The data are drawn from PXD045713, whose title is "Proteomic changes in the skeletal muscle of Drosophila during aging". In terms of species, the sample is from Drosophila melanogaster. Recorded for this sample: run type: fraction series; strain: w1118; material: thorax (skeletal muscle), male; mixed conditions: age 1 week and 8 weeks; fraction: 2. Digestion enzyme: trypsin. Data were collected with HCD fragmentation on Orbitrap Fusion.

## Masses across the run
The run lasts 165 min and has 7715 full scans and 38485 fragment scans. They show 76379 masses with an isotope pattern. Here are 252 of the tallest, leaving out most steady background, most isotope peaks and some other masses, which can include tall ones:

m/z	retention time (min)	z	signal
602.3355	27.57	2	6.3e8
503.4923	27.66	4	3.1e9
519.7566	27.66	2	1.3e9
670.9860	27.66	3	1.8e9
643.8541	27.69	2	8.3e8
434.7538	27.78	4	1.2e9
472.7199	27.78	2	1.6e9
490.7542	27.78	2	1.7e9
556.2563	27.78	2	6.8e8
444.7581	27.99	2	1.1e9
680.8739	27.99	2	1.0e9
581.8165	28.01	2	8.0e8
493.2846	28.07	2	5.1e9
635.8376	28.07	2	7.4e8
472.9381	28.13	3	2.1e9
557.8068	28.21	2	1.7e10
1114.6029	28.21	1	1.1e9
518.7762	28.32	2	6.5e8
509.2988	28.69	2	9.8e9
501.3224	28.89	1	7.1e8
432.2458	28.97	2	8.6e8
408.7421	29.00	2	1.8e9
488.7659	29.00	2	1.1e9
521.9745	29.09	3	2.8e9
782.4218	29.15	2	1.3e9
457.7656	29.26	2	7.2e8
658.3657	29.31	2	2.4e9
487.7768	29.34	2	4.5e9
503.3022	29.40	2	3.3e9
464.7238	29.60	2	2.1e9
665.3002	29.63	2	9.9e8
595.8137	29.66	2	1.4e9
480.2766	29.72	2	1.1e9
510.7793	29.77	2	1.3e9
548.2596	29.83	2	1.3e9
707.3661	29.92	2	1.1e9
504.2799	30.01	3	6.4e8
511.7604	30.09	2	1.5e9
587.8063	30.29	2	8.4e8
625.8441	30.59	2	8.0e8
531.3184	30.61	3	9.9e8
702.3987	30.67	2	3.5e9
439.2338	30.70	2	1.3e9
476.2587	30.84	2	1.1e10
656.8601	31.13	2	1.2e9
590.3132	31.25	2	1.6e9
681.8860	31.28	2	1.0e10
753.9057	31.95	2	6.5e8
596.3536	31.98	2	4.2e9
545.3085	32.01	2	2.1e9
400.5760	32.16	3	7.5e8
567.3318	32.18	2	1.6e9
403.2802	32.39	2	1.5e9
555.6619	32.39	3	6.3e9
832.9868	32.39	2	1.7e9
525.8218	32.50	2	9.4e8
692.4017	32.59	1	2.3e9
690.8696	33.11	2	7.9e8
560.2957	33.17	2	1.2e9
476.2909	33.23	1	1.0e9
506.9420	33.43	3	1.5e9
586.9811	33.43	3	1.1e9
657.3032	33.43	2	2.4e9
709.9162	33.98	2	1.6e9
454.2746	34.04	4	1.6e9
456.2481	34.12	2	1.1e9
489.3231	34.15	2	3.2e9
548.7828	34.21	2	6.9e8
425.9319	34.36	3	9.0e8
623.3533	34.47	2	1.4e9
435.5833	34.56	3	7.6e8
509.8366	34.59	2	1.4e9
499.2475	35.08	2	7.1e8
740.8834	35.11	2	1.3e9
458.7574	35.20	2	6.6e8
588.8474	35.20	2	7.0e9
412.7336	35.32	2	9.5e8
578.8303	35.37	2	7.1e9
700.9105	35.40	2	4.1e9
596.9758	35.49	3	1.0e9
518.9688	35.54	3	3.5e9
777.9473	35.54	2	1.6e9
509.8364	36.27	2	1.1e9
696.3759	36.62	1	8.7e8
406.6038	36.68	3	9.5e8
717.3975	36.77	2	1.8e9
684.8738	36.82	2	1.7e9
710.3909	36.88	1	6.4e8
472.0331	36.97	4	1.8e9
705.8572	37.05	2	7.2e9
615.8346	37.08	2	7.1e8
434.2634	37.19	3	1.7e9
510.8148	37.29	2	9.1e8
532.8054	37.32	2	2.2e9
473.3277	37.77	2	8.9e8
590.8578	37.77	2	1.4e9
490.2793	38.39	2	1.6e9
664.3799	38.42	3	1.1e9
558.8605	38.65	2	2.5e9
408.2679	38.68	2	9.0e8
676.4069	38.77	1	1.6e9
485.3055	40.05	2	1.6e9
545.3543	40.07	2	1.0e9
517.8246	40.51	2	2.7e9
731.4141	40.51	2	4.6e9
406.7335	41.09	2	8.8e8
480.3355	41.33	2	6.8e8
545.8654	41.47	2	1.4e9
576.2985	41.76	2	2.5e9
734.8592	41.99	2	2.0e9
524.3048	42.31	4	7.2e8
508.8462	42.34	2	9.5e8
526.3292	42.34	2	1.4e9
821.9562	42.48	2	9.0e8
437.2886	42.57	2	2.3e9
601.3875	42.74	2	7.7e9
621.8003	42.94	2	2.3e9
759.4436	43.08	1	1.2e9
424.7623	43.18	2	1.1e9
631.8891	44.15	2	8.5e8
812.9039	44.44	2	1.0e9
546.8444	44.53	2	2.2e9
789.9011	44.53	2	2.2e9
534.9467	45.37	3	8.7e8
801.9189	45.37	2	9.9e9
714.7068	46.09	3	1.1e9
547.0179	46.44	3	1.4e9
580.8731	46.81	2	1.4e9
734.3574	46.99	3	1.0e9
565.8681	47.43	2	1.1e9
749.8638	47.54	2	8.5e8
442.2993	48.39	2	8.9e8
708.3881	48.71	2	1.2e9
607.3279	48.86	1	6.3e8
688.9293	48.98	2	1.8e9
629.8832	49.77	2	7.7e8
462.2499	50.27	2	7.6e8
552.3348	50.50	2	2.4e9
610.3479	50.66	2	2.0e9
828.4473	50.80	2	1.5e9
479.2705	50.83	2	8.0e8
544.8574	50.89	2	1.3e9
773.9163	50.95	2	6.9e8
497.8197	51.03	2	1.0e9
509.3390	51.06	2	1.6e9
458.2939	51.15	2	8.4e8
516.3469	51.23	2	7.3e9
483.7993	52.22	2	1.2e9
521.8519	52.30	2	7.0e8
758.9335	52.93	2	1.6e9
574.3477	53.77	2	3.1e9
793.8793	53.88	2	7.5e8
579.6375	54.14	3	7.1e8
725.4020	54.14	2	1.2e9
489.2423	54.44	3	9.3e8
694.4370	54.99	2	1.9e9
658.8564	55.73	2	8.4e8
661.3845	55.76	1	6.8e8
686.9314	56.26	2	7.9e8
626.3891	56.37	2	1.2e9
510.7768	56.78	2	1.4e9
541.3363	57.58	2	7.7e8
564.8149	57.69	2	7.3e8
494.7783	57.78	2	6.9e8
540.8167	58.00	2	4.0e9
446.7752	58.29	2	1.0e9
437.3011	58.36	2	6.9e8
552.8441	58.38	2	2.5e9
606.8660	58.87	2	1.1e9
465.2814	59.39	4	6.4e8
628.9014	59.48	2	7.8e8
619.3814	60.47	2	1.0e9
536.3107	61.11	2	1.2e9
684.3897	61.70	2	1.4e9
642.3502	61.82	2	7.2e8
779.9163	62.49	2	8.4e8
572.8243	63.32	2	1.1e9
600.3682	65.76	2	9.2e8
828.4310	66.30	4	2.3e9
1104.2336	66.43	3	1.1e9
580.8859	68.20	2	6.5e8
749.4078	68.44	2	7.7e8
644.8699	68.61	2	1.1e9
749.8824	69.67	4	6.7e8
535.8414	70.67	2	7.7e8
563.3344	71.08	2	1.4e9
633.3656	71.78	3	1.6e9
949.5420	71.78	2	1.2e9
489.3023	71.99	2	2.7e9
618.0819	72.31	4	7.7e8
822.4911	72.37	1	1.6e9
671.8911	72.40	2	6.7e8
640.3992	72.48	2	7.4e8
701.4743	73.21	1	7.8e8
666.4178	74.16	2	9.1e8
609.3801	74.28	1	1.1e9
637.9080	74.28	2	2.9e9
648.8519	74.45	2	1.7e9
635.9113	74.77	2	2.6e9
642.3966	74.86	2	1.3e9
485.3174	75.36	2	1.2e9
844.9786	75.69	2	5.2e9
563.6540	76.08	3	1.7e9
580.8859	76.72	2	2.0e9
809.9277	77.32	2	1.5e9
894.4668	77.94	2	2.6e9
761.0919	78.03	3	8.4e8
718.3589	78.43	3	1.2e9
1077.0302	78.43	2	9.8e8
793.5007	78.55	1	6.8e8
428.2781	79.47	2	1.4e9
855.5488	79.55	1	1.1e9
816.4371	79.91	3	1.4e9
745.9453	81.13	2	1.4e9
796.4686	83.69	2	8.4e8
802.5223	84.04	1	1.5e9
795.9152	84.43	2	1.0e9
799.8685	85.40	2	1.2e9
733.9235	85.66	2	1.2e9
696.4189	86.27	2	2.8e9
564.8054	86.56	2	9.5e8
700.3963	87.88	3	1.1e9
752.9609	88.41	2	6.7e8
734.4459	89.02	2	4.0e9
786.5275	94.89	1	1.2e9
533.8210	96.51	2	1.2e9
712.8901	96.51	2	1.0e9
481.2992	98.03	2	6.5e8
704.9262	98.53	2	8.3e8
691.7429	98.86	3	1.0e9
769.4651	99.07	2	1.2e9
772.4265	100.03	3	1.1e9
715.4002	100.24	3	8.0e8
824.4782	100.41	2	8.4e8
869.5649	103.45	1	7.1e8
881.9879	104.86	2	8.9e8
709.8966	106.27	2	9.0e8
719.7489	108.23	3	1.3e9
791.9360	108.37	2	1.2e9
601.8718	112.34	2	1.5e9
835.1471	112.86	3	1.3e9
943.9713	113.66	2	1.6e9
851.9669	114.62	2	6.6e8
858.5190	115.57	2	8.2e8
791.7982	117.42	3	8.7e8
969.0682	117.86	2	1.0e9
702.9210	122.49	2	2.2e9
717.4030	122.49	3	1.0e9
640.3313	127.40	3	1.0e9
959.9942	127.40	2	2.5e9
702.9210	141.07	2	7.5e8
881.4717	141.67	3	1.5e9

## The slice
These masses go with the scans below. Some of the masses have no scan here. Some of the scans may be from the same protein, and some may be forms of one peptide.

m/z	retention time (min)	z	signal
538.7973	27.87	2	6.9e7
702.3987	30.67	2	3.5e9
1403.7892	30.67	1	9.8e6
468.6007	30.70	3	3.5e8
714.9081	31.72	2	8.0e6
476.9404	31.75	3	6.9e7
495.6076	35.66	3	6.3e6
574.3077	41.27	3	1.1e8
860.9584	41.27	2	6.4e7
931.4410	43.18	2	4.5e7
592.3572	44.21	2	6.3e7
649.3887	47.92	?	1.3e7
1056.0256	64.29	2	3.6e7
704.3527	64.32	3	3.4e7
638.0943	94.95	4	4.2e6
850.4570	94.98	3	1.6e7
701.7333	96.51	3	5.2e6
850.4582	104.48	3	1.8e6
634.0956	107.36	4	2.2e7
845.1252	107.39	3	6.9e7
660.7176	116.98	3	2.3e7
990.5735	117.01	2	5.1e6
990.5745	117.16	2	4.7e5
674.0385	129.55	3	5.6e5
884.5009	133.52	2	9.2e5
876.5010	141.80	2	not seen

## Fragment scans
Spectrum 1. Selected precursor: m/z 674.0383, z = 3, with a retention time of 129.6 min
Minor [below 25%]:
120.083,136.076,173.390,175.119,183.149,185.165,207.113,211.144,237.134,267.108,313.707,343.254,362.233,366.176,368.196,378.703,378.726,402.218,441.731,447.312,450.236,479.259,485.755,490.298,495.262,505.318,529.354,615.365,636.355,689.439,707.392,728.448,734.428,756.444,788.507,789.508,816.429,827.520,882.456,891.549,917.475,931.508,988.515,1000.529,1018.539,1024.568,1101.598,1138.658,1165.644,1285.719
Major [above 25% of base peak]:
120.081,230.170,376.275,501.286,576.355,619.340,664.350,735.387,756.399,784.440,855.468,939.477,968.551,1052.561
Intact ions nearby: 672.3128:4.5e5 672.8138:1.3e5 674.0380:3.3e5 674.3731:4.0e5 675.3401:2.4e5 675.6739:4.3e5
Peak assignments: 175.119 (y1); 490.298 (y4); 619.340 (y5); 756.399 (y6); 378.703 (y6 2+); 855.468 (y7); 968.551 (y8); 1138.658 (y10); 1285.719 (y11); 402.218 (b2); 501.286 (b3); 664.350 (b4); 735.387 (b5); 882.456 (b6); 939.477 (b7); 1052.561 (b8); 1165.644 (b9); 636.355 (a4); 707.392 (a5); 1024.568 (a8); 237.134 (int(VH)); 267.108 (int(HE)); 366.176 (int(VHE)); 479.259 (int(IVHE)); 120.081 (imm. F); 136.076 (imm. Y); 230.170 (cleaved tag)
Suggested sequence: [TMT6plex]-GDVYAFGIIVHEITTR
Posterior probability: 99%
Protein: Guanylate cyclase (CG11846, Q9VF17)

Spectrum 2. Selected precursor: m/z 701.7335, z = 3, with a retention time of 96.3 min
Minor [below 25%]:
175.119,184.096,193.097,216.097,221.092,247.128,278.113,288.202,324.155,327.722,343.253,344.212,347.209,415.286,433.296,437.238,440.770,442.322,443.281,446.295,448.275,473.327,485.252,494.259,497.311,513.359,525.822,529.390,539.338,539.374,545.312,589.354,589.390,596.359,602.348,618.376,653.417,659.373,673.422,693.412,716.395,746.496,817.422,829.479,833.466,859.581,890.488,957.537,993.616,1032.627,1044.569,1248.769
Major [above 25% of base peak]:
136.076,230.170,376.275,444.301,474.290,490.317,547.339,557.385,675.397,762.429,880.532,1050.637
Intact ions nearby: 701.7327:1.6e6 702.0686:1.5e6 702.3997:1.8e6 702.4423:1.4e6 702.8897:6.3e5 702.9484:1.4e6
Peak assignments: 376.275 (y1); 433.296 (y2); 490.317 (y3); 547.339 (y4); 618.376 (y5); 675.397 (y6); 762.429 (y7); 833.466 (y8); 890.488 (y9); 343.253 (b1); 444.301 (b2); 557.385 (b3); 880.532 (b6); 993.616 (b7); 1050.637 (b8); 415.286 (y2-H2O); 437.238 (y9-NH3 2+); 539.374 (b3-H2O); 1032.627 (b8-H2O); 529.390 (a3); 193.097 (int(GY-CO)); 216.097 (int(GAS)); 221.092 (int(GY)); 278.113 (int(GYG)); 324.155 (int(PPE)); 494.259 (int(PPELG)); 136.076 (imm. Y); 230.170 (cleaved tag)
Suggested sequence: [TMT6plex]-LTIPPELGYGASGAGGGK[TMT6plex]
Posterior probability: 99%
Protein: peptidylprolyl isomerase (Dmel\CG14715, Q9VGK3)

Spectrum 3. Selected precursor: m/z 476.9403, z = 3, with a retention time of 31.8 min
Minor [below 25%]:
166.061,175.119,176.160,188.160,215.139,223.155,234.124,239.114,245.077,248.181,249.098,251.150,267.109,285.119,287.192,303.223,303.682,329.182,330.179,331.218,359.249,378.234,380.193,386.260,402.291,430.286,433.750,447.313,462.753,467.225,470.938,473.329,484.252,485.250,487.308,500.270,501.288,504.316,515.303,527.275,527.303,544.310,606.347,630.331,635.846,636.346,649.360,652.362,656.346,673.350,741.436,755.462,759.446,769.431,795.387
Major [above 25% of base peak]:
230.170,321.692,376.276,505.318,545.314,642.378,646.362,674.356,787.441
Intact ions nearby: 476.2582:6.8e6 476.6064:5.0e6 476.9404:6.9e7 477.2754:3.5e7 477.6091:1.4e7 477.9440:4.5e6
Peak assignments: 376.276 (y1); 505.318 (y2); 642.378 (y3); 321.692 (y3 2+); 755.462 (y4); 378.234 (y4 2+); 500.270 (y6 2+); 331.218 (b1); 430.286 (b2); 545.314 (b3); 674.356 (b4); 787.441 (b5); 462.753 (b6 2+); 527.275 (b7 2+); 359.249 (y1-NH3); 487.308 (y2-H2O); 433.750 (y5-H2O 2+); 527.303 (b3-H2O); 656.346 (b4-H2O); 769.431 (b5-H2O); 303.223 (a1); 402.291 (a2); 646.362 (a4); 759.446 (a5); 470.938 (parent-H2O 3+); 223.155 (int(IH-CO)); 239.114 (int(HE-CO)); 245.077 (int(DE)); 249.098 (int(HE-H2O)); 251.150 (int(IH)); 267.109 (int(HE)); 380.193 (int(EIH)); 230.170 (cleaved tag)
Suggested sequence: [TMT6plex]-TVDEIHEK[TMT6plex]
Posterior probability: 99%
Protein: IP04230p (Dmel\CG12868, Q4V4P1)

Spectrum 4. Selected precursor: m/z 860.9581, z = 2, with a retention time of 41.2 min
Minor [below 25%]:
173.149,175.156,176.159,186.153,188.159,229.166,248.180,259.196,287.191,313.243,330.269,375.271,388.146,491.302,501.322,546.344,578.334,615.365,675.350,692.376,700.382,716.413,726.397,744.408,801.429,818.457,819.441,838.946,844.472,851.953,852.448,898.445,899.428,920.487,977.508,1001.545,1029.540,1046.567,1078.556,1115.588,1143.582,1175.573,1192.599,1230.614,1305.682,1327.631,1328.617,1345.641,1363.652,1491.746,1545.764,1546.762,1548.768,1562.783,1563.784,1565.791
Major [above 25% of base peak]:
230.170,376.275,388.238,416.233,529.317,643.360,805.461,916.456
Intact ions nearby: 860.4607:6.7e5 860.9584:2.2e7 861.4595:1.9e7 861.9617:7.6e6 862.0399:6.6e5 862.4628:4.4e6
Peak assignments: 376.275 (y1); 491.302 (y2); 578.334 (y3); 692.376 (y4); 805.461 (y5); 920.487 (y6); 977.508 (y7); 1078.556 (y8); 1192.599 (y9); 1305.682 (y10); 287.191 (b1); 416.233 (b2); 529.317 (b3); 643.360 (b4); 744.408 (b5); 801.429 (b6); 916.456 (b7); 1029.540 (b8); 1143.582 (b9); 1230.614 (b10); 1345.641 (b11); 675.350 (y4-NH3); 1175.573 (y9-NH3); 726.397 (b5-H2O); 898.445 (b7-H2O); 899.428 (b7-NH3); 1327.631 (b11-H2O); 1328.617 (b11-NH3); 259.196 (a1); 388.238 (a2); 501.322 (a3); 615.365 (a4); 716.413 (a5); 1001.545 (a8); 1115.588 (a9); 851.953 (parent-H2O 2+); 852.448 (parent-NH3 2+); 388.146 (int(NTGD)); 230.170 (cleaved tag)
Suggested sequence: [TMT6plex]-GEINTGDLNSDK[TMT6plex]
Posterior probability: 99%
Protein: NADP-retinol dehydrogenase (CG30491;CG30495, Q7JUS1)

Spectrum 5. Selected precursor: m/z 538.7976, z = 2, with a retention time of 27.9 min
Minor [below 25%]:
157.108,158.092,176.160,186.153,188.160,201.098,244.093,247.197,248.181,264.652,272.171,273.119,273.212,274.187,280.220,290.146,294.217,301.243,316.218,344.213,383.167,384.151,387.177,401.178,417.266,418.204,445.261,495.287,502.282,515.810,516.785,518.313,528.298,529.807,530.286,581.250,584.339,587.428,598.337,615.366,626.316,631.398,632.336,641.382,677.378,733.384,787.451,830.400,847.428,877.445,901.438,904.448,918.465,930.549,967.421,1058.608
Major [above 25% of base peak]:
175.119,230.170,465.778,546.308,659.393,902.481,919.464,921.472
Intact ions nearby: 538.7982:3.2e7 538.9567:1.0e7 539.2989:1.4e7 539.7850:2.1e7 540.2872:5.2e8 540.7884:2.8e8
Peak assignments: 175.119 (y1); 290.146 (y2); 418.204 (y3); 632.336 (y5); 733.384 (y6); 344.213 (b1); 445.261 (b2); 546.308 (b3); 659.393 (b4); 787.451 (b5); 902.481 (b6); 157.108 (y1-H2O); 158.092 (y1-NH3); 273.119 (y2-NH3); 401.178 (y3-NH3); 528.298 (b3-H2O); 641.382 (b4-H2O); 316.218 (a1); 417.266 (a2); 518.313 (a3); 631.398 (a4); 530.286 (parent-NH3 2+); 244.093 (int(QD)); 230.170 (cleaved tag)
Suggested sequence: [TMT6plex]-NTTIQDR
Posterior probability: 99%
Protein: Probable cytochrome P450 6t1 (Cyp6t1, Q9VRI9)

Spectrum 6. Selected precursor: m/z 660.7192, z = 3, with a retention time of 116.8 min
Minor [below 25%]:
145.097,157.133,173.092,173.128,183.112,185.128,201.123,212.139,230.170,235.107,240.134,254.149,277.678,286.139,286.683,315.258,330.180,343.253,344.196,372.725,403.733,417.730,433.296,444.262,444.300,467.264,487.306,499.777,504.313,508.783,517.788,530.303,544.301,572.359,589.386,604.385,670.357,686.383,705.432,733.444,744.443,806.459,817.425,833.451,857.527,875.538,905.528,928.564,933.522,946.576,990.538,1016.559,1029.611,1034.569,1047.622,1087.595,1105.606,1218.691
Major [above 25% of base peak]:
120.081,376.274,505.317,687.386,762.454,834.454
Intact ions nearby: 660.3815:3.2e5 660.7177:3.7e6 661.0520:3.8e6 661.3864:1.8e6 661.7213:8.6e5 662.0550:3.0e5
Peak assignments: 376.274 (y1); 505.317 (y2); 604.385 (y3); 705.432 (y4); 762.454 (y5); 875.538 (y6); 946.576 (y7); 1047.622 (y8); 343.253 (b1); 444.300 (b2); 572.359 (b3); 687.386 (b4); 834.454 (b5); 933.522 (b6); 1034.569 (b7); 1105.606 (b8); 1218.691 (b9); 487.306 (y2-H2O); 744.443 (y5-H2O); 372.725 (y5-H2O 2+); 857.527 (y6-H2O); 928.564 (y7-H2O); 1029.611 (y8-H2O); 670.357 (b4-NH3); 817.425 (b5-NH3); 1016.559 (b7-H2O); 1087.595 (b8-H2O); 315.258 (a1); 806.459 (a5); 905.528 (a6); 145.097 (int(TA-CO)); 157.133 (int(AL-CO)); 173.092 (int(TA)); 173.128 (int(VT-CO)); 183.112 (int(VT-H2O)); 185.128 (int(AL)); 201.123 (int(VT)); 120.081 (imm. F); 230.170 (cleaved tag)
Suggested sequence: [TMT6plex]-ITQDFVTALGTVEK[TMT6plex]
Posterior probability: 99%
Protein: Trans-1,2-dihydrobenzene-1,2-diol dehydrogenase (CG3597, Q8SX02)

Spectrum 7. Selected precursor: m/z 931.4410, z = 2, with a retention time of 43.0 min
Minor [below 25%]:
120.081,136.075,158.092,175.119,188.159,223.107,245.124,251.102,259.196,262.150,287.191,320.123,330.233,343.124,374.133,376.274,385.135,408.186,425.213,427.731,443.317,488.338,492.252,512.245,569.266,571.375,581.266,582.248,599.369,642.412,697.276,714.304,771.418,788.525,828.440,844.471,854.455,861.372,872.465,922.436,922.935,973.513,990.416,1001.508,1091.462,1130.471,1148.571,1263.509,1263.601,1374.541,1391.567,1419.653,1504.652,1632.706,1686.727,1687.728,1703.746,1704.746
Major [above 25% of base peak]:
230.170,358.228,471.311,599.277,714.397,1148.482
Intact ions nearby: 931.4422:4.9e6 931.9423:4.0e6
Peak assignments: 175.119 (y1); 262.150 (y2); 425.213 (y3); 512.245 (y4); 599.277 (y5); 714.304 (y6); 861.372 (y7); 990.416 (y8); 1091.462 (y9); 1148.482 (y10); 1263.509 (y11); 1391.567 (y12); 1504.652 (y13); 287.191 (b1); 358.228 (b2); 471.311 (b3); 599.369 (b4); 714.397 (b5); 771.418 (b6); 872.465 (b7); 1001.508 (b8); 1148.571 (b9); 1263.601 (b10); 158.092 (y1-NH3); 245.124 (y2-NH3); 408.186 (y3-NH3); 581.266 (y5-H2O); 582.248 (y5-NH3); 697.276 (y6-NH3); 1130.471 (y10-H2O); 1374.541 (y12-NH3); 854.455 (b7-H2O); 1419.653 (b12-H2O); 259.196 (a1); 330.233 (a2); 443.317 (a3); 571.375 (a4); 844.471 (a7); 973.513 (a8); 922.436 (parent-H2O 2+); 922.935 (parent-NH3 2+); 223.107 (int(SY-CO)); 251.102 (int(SY)); 120.081 (imm. F); 136.075 (imm. Y); 230.170 (cleaved tag)
Suggested sequence: [TMT6plex]-GALQDGTEFDSSYSR
Posterior probability: 99%
Protein: peptidylprolyl isomerase (Dmel\CG14715, Q9VGK3)

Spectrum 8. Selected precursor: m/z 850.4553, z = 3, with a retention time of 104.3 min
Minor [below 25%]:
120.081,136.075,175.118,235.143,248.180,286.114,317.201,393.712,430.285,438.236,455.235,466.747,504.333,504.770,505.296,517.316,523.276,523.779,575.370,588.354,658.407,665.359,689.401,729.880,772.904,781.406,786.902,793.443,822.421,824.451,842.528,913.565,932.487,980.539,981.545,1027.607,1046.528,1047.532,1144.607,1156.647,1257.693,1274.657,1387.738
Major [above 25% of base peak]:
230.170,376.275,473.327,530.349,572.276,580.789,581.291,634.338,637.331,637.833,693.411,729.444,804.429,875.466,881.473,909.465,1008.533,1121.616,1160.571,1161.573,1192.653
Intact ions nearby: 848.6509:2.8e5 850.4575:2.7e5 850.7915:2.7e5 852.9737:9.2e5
Peak assignments: 376.275 (y1); 504.333 (y2); 575.370 (y3); 793.443 (y5); 505.296 (b2); 634.338 (b3); 781.406 (b4); 909.465 (b5); 1008.533 (b6); 1121.616 (b7); 1192.653 (b8); 665.359 (b9 2+); 729.880 (b10 2+); 786.902 (b11 2+); 822.421 (b12 2+); 658.407 (y4-CH4SO); 729.444 (y5-CH4SO); 842.528 (y6-CH4SO); 913.565 (y7-CH4SO); 1027.607 (y8-CH4SO); 1156.647 (y9-CH4SO); 881.473 (a5); 980.539 (a6); 120.081 (imm. F); 230.170 (cleaved tag); 981.545 (a6 isotope)
Suggested sequence: [TMT6plex]-FQEFQVIAHENALAM[Oxidation]AQK[TMT6plex]
Posterior probability: 99%
Protein: Mitochondrial import inner membrane translocase subunit Tim9 (Tim9a, Q9VYD7)

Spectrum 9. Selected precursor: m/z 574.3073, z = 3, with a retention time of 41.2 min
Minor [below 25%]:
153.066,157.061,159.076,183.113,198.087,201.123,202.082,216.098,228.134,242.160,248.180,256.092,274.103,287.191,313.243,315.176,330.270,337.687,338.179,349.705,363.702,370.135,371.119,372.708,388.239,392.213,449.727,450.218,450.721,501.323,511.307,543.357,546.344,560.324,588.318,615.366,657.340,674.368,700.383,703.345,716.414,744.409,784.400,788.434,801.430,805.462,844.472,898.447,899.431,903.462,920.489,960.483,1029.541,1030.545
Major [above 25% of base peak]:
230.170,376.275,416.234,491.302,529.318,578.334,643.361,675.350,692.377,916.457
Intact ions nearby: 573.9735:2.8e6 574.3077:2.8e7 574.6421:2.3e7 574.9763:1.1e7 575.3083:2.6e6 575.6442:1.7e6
The same neutral mass as scan 4, in a different charge state and at about the same time. Shared peaks include that scan's b7, b8, y1, y2, y3, y4, y5 and y6.
Peak assignments: 376.275 (y1); 491.302 (y2); 578.334 (y3); 692.377 (y4); 805.462 (y5); 920.489 (y6); 287.191 (b1); 416.234 (b2); 529.318 (b3); 643.361 (b4); 744.409 (b5); 801.430 (b6); 916.457 (b7); 1029.541 (b8); 560.324 (y3-H2O); 674.368 (y4-H2O); 675.350 (y4-NH3); 337.687 (y4-H2O 2+); 338.179 (y4-NH3 2+); 788.434 (y5-NH3); 903.462 (y6-NH3); 960.483 (y7-NH3); 511.307 (b3-H2O); 784.400 (b6-NH3); 898.447 (b7-H2O); 899.431 (b7-NH3); 388.239 (a2); 501.323 (a3); 615.366 (a4); 716.414 (a5); 159.076 (int(TG)); 198.087 (int(NT-H2O)); 202.082 (int(NS)); 216.098 (int(NT)); 228.134 (int(IN)); 256.092 (int(TGD-H2O)); 274.103 (int(TGD)); 230.170 (cleaved tag); 1030.545 (b8 isotope)
Suggested sequence: [TMT6plex]-GEINTGDLNSDK[TMT6plex]
Posterior probability: 99%
Protein: NADP-retinol dehydrogenase (CG30491;CG30495, Q7JUS1)

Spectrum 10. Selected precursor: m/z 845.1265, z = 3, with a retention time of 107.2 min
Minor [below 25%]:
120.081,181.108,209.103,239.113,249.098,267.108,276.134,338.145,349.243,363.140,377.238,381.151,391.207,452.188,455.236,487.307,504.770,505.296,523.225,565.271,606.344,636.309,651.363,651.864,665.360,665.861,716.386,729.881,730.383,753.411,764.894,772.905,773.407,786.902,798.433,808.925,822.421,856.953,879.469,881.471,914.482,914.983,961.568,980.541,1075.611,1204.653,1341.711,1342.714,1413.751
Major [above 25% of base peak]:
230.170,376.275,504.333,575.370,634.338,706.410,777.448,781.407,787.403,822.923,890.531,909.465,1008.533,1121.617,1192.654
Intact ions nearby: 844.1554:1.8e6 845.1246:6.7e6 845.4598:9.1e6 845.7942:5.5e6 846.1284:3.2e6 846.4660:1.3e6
Compared with scan 8, the neutral mass is about 15.99 Da lighter. Shared peaks include scan 8's b8, b9 2+, b10 2+, b11 2+, b12 2+, y1, y2 and y3. Shifted by that mass: that scan's y5 to 777.448.
Peak assignments: 376.275 (y1); 504.333 (y2); 575.370 (y3); 706.410 (y4); 777.448 (y5); 890.531 (y6); 961.568 (y7); 1075.611 (y8); 1204.653 (y9); 1341.711 (y10); 377.238 (b1); 505.296 (b2); 634.338 (b3); 781.407 (b4); 909.465 (b5); 1008.533 (b6); 1121.617 (b7); 1192.654 (b8); 665.360 (b9 2+); 729.881 (b10 2+); 786.902 (b11 2+); 822.421 (b12 2+); 914.482 (b14 2+); 487.307 (y2-NH3); 349.243 (a1); 606.344 (a3); 753.411 (a4); 881.471 (a5); 980.541 (a6); 181.108 (int(AH-CO)); 209.103 (int(AH)); 239.113 (int(HE-CO)); 249.098 (int(HE-H2O)); 267.108 (int(HE)); 276.134 (int(FQ)); 338.145 (int(AHE)); 363.140 (int(HEN-H2O)); 381.151 (int(HEN)); 452.188 (int(AHEN)); 120.081 (imm. F); 230.170 (cleaved tag); 665.861 (b9 2+ isotope); 730.383 (b10 2+ isotope); 787.403 (b11 2+ isotope); 822.923 (b12 2+ isotope); 914.983 (b14 2+ isotope); 1342.714 (y10 isotope)
Suggested sequence: [TMT6plex]-FQEFQVIAHENALAMAQK[TMT6plex]
Posterior probability: 99%
Protein: Mitochondrial import inner membrane translocase subunit Tim9 (Tim9a, Q9VYD7)

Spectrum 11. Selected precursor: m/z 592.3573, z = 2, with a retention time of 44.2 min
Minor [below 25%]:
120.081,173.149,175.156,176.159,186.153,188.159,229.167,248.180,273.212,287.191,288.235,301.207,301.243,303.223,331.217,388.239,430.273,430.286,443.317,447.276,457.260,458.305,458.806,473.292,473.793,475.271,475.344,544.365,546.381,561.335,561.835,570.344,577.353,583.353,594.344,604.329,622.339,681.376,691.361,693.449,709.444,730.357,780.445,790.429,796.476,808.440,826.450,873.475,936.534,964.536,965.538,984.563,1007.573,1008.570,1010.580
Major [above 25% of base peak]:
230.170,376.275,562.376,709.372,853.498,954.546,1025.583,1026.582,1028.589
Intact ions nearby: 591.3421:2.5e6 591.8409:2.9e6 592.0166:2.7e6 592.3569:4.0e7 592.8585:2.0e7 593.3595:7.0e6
Peak assignments: 376.275 (y1); 475.344 (y2); 562.376 (y3); 709.444 (y4); 796.476 (y5); 853.498 (y6); 331.217 (b1); 388.239 (b2); 475.271 (b3); 622.339 (b4); 709.372 (b5); 808.440 (b6); 544.365 (y3-H2O); 457.260 (b3-H2O); 604.329 (b4-H2O); 691.361 (b5-H2O); 790.429 (b6-H2O); 303.223 (a1); 447.276 (a3); 594.344 (a4); 681.376 (a5); 780.445 (a6); 583.353 (parent-H2O 2+); 120.081 (imm. F); 230.170 (cleaved tag)
Suggested sequence: [TMT6plex]-TGSFSVK[TMT6plex]
Posterior probability: 99%
Protein: Ubiquitin thioesterase Otu1 (Yod1, Q9VRJ9)

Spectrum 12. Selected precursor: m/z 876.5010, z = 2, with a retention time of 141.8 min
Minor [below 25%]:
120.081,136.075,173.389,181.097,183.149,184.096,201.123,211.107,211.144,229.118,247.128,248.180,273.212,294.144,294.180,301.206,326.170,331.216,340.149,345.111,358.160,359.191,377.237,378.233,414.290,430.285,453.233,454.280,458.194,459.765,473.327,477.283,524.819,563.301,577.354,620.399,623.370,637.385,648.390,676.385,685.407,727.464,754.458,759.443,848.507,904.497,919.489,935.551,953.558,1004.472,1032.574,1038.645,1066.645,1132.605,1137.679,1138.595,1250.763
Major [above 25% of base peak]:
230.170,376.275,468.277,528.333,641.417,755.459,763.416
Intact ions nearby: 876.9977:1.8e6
Peak assignments: 376.275 (y1); 620.399 (y3); 848.507 (y5); 377.237 (b1); 563.301 (b3); 676.385 (b4); 904.497 (b6); 1132.605 (b8); 648.390 (a4); 120.081 (imm. F); 230.170 (cleaved tag)
Suggested sequence: [TMT6plex]-FADLLDIDMLK[TMT6plex]
Posterior probability: 90%
Protein: Uncharacterized protein, isoform A (Dmel\CG8034, Q9VWJ1)

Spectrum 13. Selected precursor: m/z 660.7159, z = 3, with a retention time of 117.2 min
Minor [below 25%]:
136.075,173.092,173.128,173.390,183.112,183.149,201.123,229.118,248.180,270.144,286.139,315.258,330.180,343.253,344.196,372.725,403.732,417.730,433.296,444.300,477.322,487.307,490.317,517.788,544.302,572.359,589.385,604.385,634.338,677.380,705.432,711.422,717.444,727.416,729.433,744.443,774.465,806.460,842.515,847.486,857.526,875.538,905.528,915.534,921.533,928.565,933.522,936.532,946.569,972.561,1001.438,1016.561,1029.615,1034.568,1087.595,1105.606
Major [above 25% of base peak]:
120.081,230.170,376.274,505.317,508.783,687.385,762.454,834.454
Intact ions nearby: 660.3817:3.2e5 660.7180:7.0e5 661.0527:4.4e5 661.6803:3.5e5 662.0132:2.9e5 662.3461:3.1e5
The same precursor as scan 6 and at about the same time. Recurring here: that scan's b8, y1, y2, y3, y4, y5, y6 and y7.
Peak assignments: 376.274 (y1); 505.317 (y2); 604.385 (y3); 705.432 (y4); 762.454 (y5); 875.538 (y6); 946.569 (y7); 343.253 (b1); 444.300 (b2); 572.359 (b3); 687.385 (b4); 834.454 (b5); 933.522 (b6); 1034.568 (b7); 1105.606 (b8); 487.307 (y2-H2O); 744.443 (y5-H2O); 372.725 (y5-H2O 2+); 857.526 (y6-H2O); 928.565 (y7-H2O); 1029.615 (y8-H2O); 1016.561 (b7-H2O); 1087.595 (b8-H2O); 315.258 (a1); 806.460 (a5); 905.528 (a6); 173.092 (int(TA)); 173.128 (int(VT-CO)); 183.112 (int(VT-H2O)); 201.123 (int(VT)); 229.118 (int(VE)); 120.081 (imm. F); 230.170 (cleaved tag)
Suggested sequence: [TMT6plex]-ITQDFVTALGTVEK[TMT6plex]
Posterior probability: 99%
Protein: Trans-1,2-dihydrobenzene-1,2-diol dehydrogenase (CG3597, Q8SX02)

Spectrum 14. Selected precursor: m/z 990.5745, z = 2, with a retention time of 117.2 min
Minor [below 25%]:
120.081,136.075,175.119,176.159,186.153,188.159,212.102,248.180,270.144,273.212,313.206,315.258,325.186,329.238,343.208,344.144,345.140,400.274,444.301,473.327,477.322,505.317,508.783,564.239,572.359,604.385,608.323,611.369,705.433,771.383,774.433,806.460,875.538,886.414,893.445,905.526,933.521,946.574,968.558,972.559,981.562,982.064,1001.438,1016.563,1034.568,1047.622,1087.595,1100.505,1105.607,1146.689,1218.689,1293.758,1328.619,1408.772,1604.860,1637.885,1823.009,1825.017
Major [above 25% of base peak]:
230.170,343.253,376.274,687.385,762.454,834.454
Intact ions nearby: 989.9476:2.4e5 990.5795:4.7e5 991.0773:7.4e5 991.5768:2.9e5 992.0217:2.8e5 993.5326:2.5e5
Same neutral mass as scan 6, at another charge and at about the same time. The peaks in common include that scan's y1, y2, y3, y4, y5, y6, y7 and y8.
Peak assignments: 376.274 (y1); 505.317 (y2); 604.385 (y3); 705.433 (y4); 762.454 (y5); 875.538 (y6); 946.574 (y7); 1047.622 (y8); 1146.689 (y9); 1293.758 (y10); 1408.772 (y11); 1637.885 (y13); 343.253 (b1); 444.301 (b2); 572.359 (b3); 687.385 (b4); 834.454 (b5); 933.521 (b6); 1034.568 (b7); 1105.607 (b8); 1218.689 (b9); 1604.860 (b13); 1016.563 (b7-H2O); 1087.595 (b8-H2O); 315.258 (a1); 806.460 (a5); 905.526 (a6); 981.562 (parent-H2O 2+); 982.064 (parent-NH3 2+); 345.140 (int(TQD)); 120.081 (imm. F); 230.170 (cleaved tag)
Suggested sequence: [TMT6plex]-ITQDFVTALGTVEK[TMT6plex]
Posterior probability: 99%
Protein: Trans-1,2-dihydrobenzene-1,2-diol dehydrogenase (CG3597, Q8SX02)

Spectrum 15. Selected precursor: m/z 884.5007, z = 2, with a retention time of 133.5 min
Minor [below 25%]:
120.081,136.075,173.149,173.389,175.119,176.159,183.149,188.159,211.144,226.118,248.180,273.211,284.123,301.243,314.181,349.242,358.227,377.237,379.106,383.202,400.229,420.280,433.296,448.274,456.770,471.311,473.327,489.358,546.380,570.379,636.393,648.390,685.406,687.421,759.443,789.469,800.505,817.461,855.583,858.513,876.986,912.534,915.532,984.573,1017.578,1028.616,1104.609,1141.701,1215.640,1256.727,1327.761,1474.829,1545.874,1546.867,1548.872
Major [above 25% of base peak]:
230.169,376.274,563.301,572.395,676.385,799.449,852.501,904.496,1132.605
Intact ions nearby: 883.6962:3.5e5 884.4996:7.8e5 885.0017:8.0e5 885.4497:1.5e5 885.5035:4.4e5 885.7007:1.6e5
Against scan 12, the neutral mass is about 16.00 Da heavier. The peaks in common include that scan's b1, b3, b4, b6, b8 and y1. Moved by the same mass: scan 12's y3 to 636.393.
Peak assignments: 376.274 (y1); 489.358 (y2); 636.393 (y3); 377.237 (b1); 448.274 (b2); 563.301 (b3); 676.385 (b4); 789.469 (b5); 904.496 (b6); 1017.578 (b7); 1132.605 (b8); 572.395 (y3-CH4SO); 687.421 (y4-CH4SO); 800.505 (y5-CH4SO); 915.532 (y6-CH4SO); 1028.616 (y7-CH4SO); 1141.701 (y8-CH4SO); 1256.727 (y9-CH4SO); 1327.761 (y10-CH4SO); 1215.640 (b9-CH4SO); 349.242 (a1); 420.280 (a2); 648.390 (a4); 1104.609 (a8); 852.501 (parent-CH4SO 2+); 120.081 (imm. F); 230.169 (cleaved tag)
Suggested sequence: [TMT6plex]-FADLLDIDM[Oxidation]LK[TMT6plex]
Posterior probability: 99%
Protein: Uncharacterized protein, isoform A (Dmel\CG8034, Q9VWJ1)

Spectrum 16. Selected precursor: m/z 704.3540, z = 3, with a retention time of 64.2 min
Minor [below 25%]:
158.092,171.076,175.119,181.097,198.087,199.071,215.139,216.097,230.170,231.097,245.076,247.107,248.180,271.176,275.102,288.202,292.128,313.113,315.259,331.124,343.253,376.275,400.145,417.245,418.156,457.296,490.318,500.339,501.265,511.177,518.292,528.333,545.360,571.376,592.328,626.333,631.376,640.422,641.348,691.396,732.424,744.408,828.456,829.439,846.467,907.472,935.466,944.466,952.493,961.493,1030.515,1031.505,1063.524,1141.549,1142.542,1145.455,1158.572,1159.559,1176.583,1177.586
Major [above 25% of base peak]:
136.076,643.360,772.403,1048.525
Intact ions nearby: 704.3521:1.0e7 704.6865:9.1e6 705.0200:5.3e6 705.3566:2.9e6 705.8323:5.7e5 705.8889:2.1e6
Peak assignments: 175.119 (y1); 288.202 (y2); 417.245 (y3); 518.292 (y4); 631.376 (y5); 732.424 (y6); 846.467 (y7); 961.493 (y8); 1048.525 (y9); 1176.583 (y10); 343.253 (b1); 457.296 (b2); 528.333 (b3); 643.360 (b4); 772.403 (b5); 935.466 (b6); 1063.524 (b7); 158.092 (y1-NH3); 271.176 (y2-NH3); 501.265 (y4-NH3); 828.456 (y7-H2O); 829.439 (y7-NH3); 944.466 (y8-NH3); 1030.515 (y9-H2O); 1031.505 (y9-NH3); 1158.572 (y10-H2O); 1159.559 (y10-NH3); 626.333 (b4-NH3); 315.259 (a1); 500.339 (a3); 744.408 (a5); 907.472 (a6); 198.087 (int(QS-H2O)); 215.139 (int(TL)); 216.097 (int(QS)); 231.097 (int(TE)); 245.076 (int(DE)); 292.128 (int(YQ)); 313.113 (int(QSD-H2O)); 331.124 (int(QSD)); 418.156 (int(SDNT)); 136.076 (imm. Y); 230.170 (cleaved tag); 1177.586 (y10 isotope)
Suggested sequence: [TMT6plex]-INADEYQSDNTLTELR
Posterior probability: 99%
Protein: Acireductone dioxygenase (Adi1, Q6AWN0)

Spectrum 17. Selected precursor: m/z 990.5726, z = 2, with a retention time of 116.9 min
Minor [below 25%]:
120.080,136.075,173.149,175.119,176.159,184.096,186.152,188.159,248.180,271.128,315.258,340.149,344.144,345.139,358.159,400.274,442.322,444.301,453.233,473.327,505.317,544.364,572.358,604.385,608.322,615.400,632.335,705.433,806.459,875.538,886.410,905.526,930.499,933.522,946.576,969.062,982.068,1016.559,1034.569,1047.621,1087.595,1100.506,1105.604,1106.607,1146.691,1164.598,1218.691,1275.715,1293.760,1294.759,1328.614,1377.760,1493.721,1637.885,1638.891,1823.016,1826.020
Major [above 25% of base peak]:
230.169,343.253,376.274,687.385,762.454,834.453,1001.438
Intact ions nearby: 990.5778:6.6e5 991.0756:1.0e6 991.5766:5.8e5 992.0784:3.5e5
Same precursor as scan 14 and at about the same time. The peaks in common include that scan's y4, y5, y6, y7, y8, y9, y10 and y13.
Peak assignments: 376.274 (y1); 505.317 (y2); 604.385 (y3); 705.433 (y4); 762.454 (y5); 875.538 (y6); 946.576 (y7); 1047.621 (y8); 1146.691 (y9); 1293.760 (y10); 1637.885 (y13); 343.253 (b1); 444.301 (b2); 572.358 (b3); 687.385 (b4); 834.453 (b5); 933.522 (b6); 1034.569 (b7); 1105.604 (b8); 1218.691 (b9); 1275.715 (b10); 1016.559 (b7-H2O); 1087.595 (b8-H2O); 315.258 (a1); 544.364 (a3); 806.459 (a5); 905.526 (a6); 982.068 (parent-NH3 2+); 345.139 (int(TQD)); 120.080 (imm. F); 230.169 (cleaved tag); 1106.607 (b8 isotope); 1638.891 (y13 isotope)
Suggested sequence: [TMT6plex]-ITQDFVTALGTVEK[TMT6plex]
Posterior probability: 99%
Protein: Trans-1,2-dihydrobenzene-1,2-diol dehydrogenase (CG3597, Q8SX02)

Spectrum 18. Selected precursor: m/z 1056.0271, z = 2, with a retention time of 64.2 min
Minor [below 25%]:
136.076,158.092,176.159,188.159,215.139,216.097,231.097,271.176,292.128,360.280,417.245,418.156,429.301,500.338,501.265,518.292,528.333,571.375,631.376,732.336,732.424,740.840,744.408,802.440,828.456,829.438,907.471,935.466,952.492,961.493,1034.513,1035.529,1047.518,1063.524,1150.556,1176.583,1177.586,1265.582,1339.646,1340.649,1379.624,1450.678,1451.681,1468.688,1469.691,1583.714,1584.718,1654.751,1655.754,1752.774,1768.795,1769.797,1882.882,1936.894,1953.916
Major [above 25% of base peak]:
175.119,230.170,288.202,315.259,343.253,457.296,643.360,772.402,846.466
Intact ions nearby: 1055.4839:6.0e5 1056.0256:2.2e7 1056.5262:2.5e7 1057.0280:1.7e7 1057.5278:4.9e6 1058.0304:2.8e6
The same neutral mass as scan 16, at another charge and at about the same time. Shared peaks include that scan's y2, y3, y4, y5, y6, y7, y8 and y10.
Peak assignments: 175.119 (y1); 288.202 (y2); 417.245 (y3); 518.292 (y4); 631.376 (y5); 732.424 (y6); 846.466 (y7); 961.493 (y8); 1176.583 (y10); 1339.646 (y11); 1468.688 (y12); 1583.714 (y13); 1654.751 (y14); 1768.795 (y15); 343.253 (b1); 457.296 (b2); 528.333 (b3); 643.360 (b4); 772.402 (b5); 935.466 (b6); 1063.524 (b7); 1150.556 (b8); 1265.582 (b9); 1379.624 (b10); 158.092 (y1-NH3); 271.176 (y2-NH3); 501.265 (y4-NH3); 828.456 (y7-H2O); 829.438 (y7-NH3); 1450.678 (y12-H2O); 315.259 (a1); 429.301 (a2); 500.338 (a3); 744.408 (a5); 907.471 (a6); 1035.529 (a7); 1047.518 (parent-NH3 2+); 215.139 (int(TL)); 216.097 (int(QS)); 231.097 (int(TE)); 292.128 (int(YQ)); 418.156 (int(SDNT)); 136.076 (imm. Y); 230.170 (cleaved tag); 1177.586 (y10 isotope); 1340.649 (y11 isotope); 1451.681 (y12-H2O isotope); 1469.691 (y12 isotope); 1584.718 (y13 isotope); 1655.754 (y14 isotope); 1769.797 (y15 isotope)
Suggested sequence: [TMT6plex]-INADEYQSDNTLTELR
Posterior probability: 99%
Protein: Acireductone dioxygenase (Adi1, Q6AWN0)

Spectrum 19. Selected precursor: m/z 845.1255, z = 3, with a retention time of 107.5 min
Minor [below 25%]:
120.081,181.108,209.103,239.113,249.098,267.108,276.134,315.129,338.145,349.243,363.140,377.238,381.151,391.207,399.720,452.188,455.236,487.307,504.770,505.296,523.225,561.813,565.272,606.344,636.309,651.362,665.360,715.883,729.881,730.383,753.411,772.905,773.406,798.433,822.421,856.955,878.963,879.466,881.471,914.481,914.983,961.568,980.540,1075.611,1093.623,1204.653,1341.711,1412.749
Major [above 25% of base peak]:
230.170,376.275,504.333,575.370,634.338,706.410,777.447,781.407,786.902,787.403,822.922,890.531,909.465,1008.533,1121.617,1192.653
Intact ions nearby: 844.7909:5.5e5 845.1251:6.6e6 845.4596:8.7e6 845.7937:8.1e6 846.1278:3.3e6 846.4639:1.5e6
The same precursor as scan 10 and at about the same time. The peaks in common include scan 10's y3, y4, y5, y6, y7, y8, y9 and y10.
Peak assignments: 376.275 (y1); 504.333 (y2); 575.370 (y3); 706.410 (y4); 777.447 (y5); 890.531 (y6); 961.568 (y7); 1075.611 (y8); 1204.653 (y9); 1341.711 (y10); 1412.749 (y11); 377.238 (b1); 505.296 (b2); 634.338 (b3); 781.407 (b4); 909.465 (b5); 1008.533 (b6); 1121.617 (b7); 1192.653 (b8); 665.360 (b9 2+); 729.881 (b10 2+); 786.902 (b11 2+); 822.421 (b12 2+); 878.963 (b13 2+); 914.481 (b14 2+); 487.307 (y2-NH3); 349.243 (a1); 606.344 (a3); 753.411 (a4); 881.471 (a5); 980.540 (a6); 1093.623 (a7); 181.108 (int(AH-CO)); 209.103 (int(AH)); 239.113 (int(HE-CO)); 249.098 (int(HE-H2O)); 267.108 (int(HE)); 276.134 (int(FQ)); 315.129 (int(ENA)); 338.145 (int(AHE)); 363.140 (int(HEN-H2O)); 381.151 (int(HEN)); 452.188 (int(AHEN)); 120.081 (imm. F); 230.170 (cleaved tag); 730.383 (b10 2+ isotope); 787.403 (b11 2+ isotope); 822.922 (b12 2+ isotope); 879.466 (b13 2+ isotope); 914.983 (b14 2+ isotope)
Suggested sequence: [TMT6plex]-FQEFQVIAHENALAMAQK[TMT6plex]
Posterior probability: 99%
Protein: Mitochondrial import inner membrane translocase subunit Tim9 (Tim9a, Q9VYD7)

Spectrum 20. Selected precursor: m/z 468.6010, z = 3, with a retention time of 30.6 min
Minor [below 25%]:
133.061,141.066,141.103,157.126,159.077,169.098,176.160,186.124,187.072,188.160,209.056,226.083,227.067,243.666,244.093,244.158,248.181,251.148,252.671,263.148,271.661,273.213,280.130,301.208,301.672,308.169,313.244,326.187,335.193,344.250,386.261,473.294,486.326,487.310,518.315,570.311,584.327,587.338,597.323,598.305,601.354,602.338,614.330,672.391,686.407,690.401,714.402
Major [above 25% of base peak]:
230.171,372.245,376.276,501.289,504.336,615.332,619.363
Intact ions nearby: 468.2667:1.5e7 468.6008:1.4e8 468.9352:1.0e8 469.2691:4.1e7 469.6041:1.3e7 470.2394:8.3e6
Peak assignments: 376.276 (y1); 504.336 (y2); 252.671 (y2 2+); 619.363 (y3); 690.401 (y4); 301.208 (b1); 372.245 (b2); 501.289 (b3); 615.332 (b4); 714.402 (b5); 486.326 (y2-H2O); 487.310 (y2-NH3); 244.158 (y2-NH3 2+); 601.354 (y3-H2O); 602.338 (y3-NH3); 301.672 (y3-NH3 2+); 672.391 (y4-H2O); 597.323 (b4-H2O); 598.305 (b4-NH3); 273.213 (a1); 344.250 (a2); 473.294 (a3); 587.338 (a4); 686.407 (a5); 159.077 (int(AD-CO)); 187.072 (int(AD)); 226.083 (int(EN-H2O)); 244.093 (int(EN)); 230.171 (cleaved tag)
Suggested sequence: [TMT6plex]-AAENVADQK[TMT6plex]
Posterior probability: 99%
Protein: RH51979p (CG1648, Q8IGD2)

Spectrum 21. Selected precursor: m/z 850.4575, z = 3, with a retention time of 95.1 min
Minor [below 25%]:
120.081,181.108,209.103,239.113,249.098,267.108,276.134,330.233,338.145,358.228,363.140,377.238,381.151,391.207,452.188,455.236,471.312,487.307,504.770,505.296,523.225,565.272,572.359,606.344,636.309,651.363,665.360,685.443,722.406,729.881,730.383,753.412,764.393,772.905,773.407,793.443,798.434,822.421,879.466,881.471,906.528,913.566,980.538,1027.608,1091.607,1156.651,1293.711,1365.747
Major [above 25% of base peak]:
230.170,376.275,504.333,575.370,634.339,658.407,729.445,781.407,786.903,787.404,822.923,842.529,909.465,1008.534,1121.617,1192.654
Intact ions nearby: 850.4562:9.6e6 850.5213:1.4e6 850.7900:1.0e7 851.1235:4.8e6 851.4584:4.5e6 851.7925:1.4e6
Same precursor as scan 8, but 9 min earlier. Shared peaks include scan 8's b9 2+, b10 2+, b11 2+, b12 2+, y1, y2, y3 and y5.
Peak assignments: 376.275 (y1); 504.333 (y2); 575.370 (y3); 722.406 (y4); 793.443 (y5); 906.528 (y6); 1091.607 (y8); 377.238 (b1); 505.296 (b2); 634.339 (b3); 781.407 (b4); 909.465 (b5); 1008.534 (b6); 1121.617 (b7); 1192.654 (b8); 665.360 (b9 2+); 729.881 (b10 2+); 786.903 (b11 2+); 822.421 (b12 2+); 487.307 (y2-NH3); 658.407 (y4-CH4SO); 729.445 (y5-CH4SO); 842.529 (y6-CH4SO); 913.566 (y7-CH4SO); 1027.608 (y8-CH4SO); 1156.651 (y9-CH4SO); 1293.711 (y10-CH4SO); 606.344 (a3); 753.412 (a4); 881.471 (a5); 980.538 (a6); 181.108 (int(AH-CO)); 209.103 (int(AH)); 239.113 (int(HE-CO)); 249.098 (int(HE-H2O)); 267.108 (int(HE)); 276.134 (int(FQ)); 338.145 (int(AHE)); 363.140 (int(HEN-H2O)); 381.151 (int(HEN)); 452.188 (int(AHEN)); 120.081 (imm. F); 230.170 (cleaved tag); 730.383 (b10 2+ isotope); 787.404 (b11 2+ isotope); 822.923 (b12 2+ isotope)
Suggested sequence: [TMT6plex]-FQEFQVIAHENALAM[Oxidation]AQK[TMT6plex]
Posterior probability: 99%
Protein: Mitochondrial import inner membrane translocase subunit Tim9 (Tim9a, Q9VYD7)

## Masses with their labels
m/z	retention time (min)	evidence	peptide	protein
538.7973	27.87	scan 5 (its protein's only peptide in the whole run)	[TMT6plex]-NTTIQDR	Cyp6t1 (rests on one peptide)
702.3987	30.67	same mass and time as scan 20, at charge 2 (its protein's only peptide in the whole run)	[TMT6plex]-AAENVADQK[TMT6plex]	RH51979p (Q8IGD2) (rests on one peptide)
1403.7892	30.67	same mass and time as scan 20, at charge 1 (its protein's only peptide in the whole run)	[TMT6plex]-AAENVADQK[TMT6plex]	RH51979p (Q8IGD2) (rests on one peptide)
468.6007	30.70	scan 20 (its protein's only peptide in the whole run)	[TMT6plex]-AAENVADQK[TMT6plex]	RH51979p (Q8IGD2) (rests on one peptide)
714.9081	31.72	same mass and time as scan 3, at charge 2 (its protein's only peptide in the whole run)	[TMT6plex]-TVDEIHEK[TMT6plex]	IP04230p (Q4V4P1) (rests on one peptide)
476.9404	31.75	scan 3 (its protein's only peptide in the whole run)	[TMT6plex]-TVDEIHEK[TMT6plex]	IP04230p (Q4V4P1) (rests on one peptide)
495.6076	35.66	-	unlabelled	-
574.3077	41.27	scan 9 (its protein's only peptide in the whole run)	[TMT6plex]-GEINTGDLNSDK[TMT6plex]	NADP-retinol dehydrogenase (Q7JUS1) (rests on one peptide)
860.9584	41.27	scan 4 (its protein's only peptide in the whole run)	[TMT6plex]-GEINTGDLNSDK[TMT6plex]	NADP-retinol dehydrogenase (Q7JUS1) (rests on one peptide)
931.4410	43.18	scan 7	[TMT6plex]-GALQDGTEFDSSYSR	peptidylprolyl isomerase (Q9VGK3)
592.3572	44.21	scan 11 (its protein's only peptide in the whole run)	[TMT6plex]-TGSFSVK[TMT6plex]	Yod1 (rests on one peptide)
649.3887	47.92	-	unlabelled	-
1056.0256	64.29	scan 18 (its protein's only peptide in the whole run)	[TMT6plex]-INADEYQSDNTLTELR	Adi1 (rests on one peptide)
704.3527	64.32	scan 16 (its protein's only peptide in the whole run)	[TMT6plex]-INADEYQSDNTLTELR	Adi1 (rests on one peptide)
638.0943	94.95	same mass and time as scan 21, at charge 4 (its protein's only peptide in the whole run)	[TMT6plex]-FQEFQVIAHENALAM[Oxidation]AQK[TMT6plex]	Tim9a (rests on one peptide)
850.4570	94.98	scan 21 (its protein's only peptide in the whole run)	[TMT6plex]-FQEFQVIAHENALAM[Oxidation]AQK[TMT6plex]	Tim9a (rests on one peptide)
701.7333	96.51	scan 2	[TMT6plex]-LTIPPELGYGASGAGGGK[TMT6plex]	peptidylprolyl isomerase (Q9VGK3)
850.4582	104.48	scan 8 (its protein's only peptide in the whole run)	[TMT6plex]-FQEFQVIAHENALAM[Oxidation]AQK[TMT6plex]	Tim9a (rests on one peptide)
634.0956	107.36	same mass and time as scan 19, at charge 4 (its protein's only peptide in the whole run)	[TMT6plex]-FQEFQVIAHENALAMAQK[TMT6plex]	Tim9a (rests on one peptide)
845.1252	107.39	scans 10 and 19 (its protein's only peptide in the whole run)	[TMT6plex]-FQEFQVIAHENALAMAQK[TMT6plex]	Tim9a (rests on one peptide)
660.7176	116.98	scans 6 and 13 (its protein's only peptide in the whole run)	[TMT6plex]-ITQDFVTALGTVEK[TMT6plex]	Trans-1,2-dihydrobenzene-1,2-diol dehydrogenase (Q8SX02) (rests on one peptide)
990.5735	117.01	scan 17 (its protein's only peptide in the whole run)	[TMT6plex]-ITQDFVTALGTVEK[TMT6plex]	Trans-1,2-dihydrobenzene-1,2-diol dehydrogenase (Q8SX02) (rests on one peptide)
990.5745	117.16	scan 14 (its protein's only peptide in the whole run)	[TMT6plex]-ITQDFVTALGTVEK[TMT6plex]	Trans-1,2-dihydrobenzene-1,2-diol dehydrogenase (Q8SX02) (rests on one peptide)
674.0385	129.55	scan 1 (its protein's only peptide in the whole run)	[TMT6plex]-GDVYAFGIIVHEITTR	Guanylate cyclase (Q9VF17) (rests on one peptide)
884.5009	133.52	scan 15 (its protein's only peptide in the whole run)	[TMT6plex]-FADLLDIDM[Oxidation]LK[TMT6plex]	Uncharacterized protein, isoform A (Q9VWJ1) (rests on one peptide)
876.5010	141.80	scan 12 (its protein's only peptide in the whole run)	[TMT6plex]-FADLLDIDMLK[TMT6plex]	Uncharacterized protein, isoform A (Q9VWJ1) (rests on one peptide)

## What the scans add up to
- Scans 2 and 7: 2 peptides of peptidylprolyl isomerase (Dmel\CG14715, Q9VGK3). These scans cover residues 50-64 and 96-113 of its 138 residues.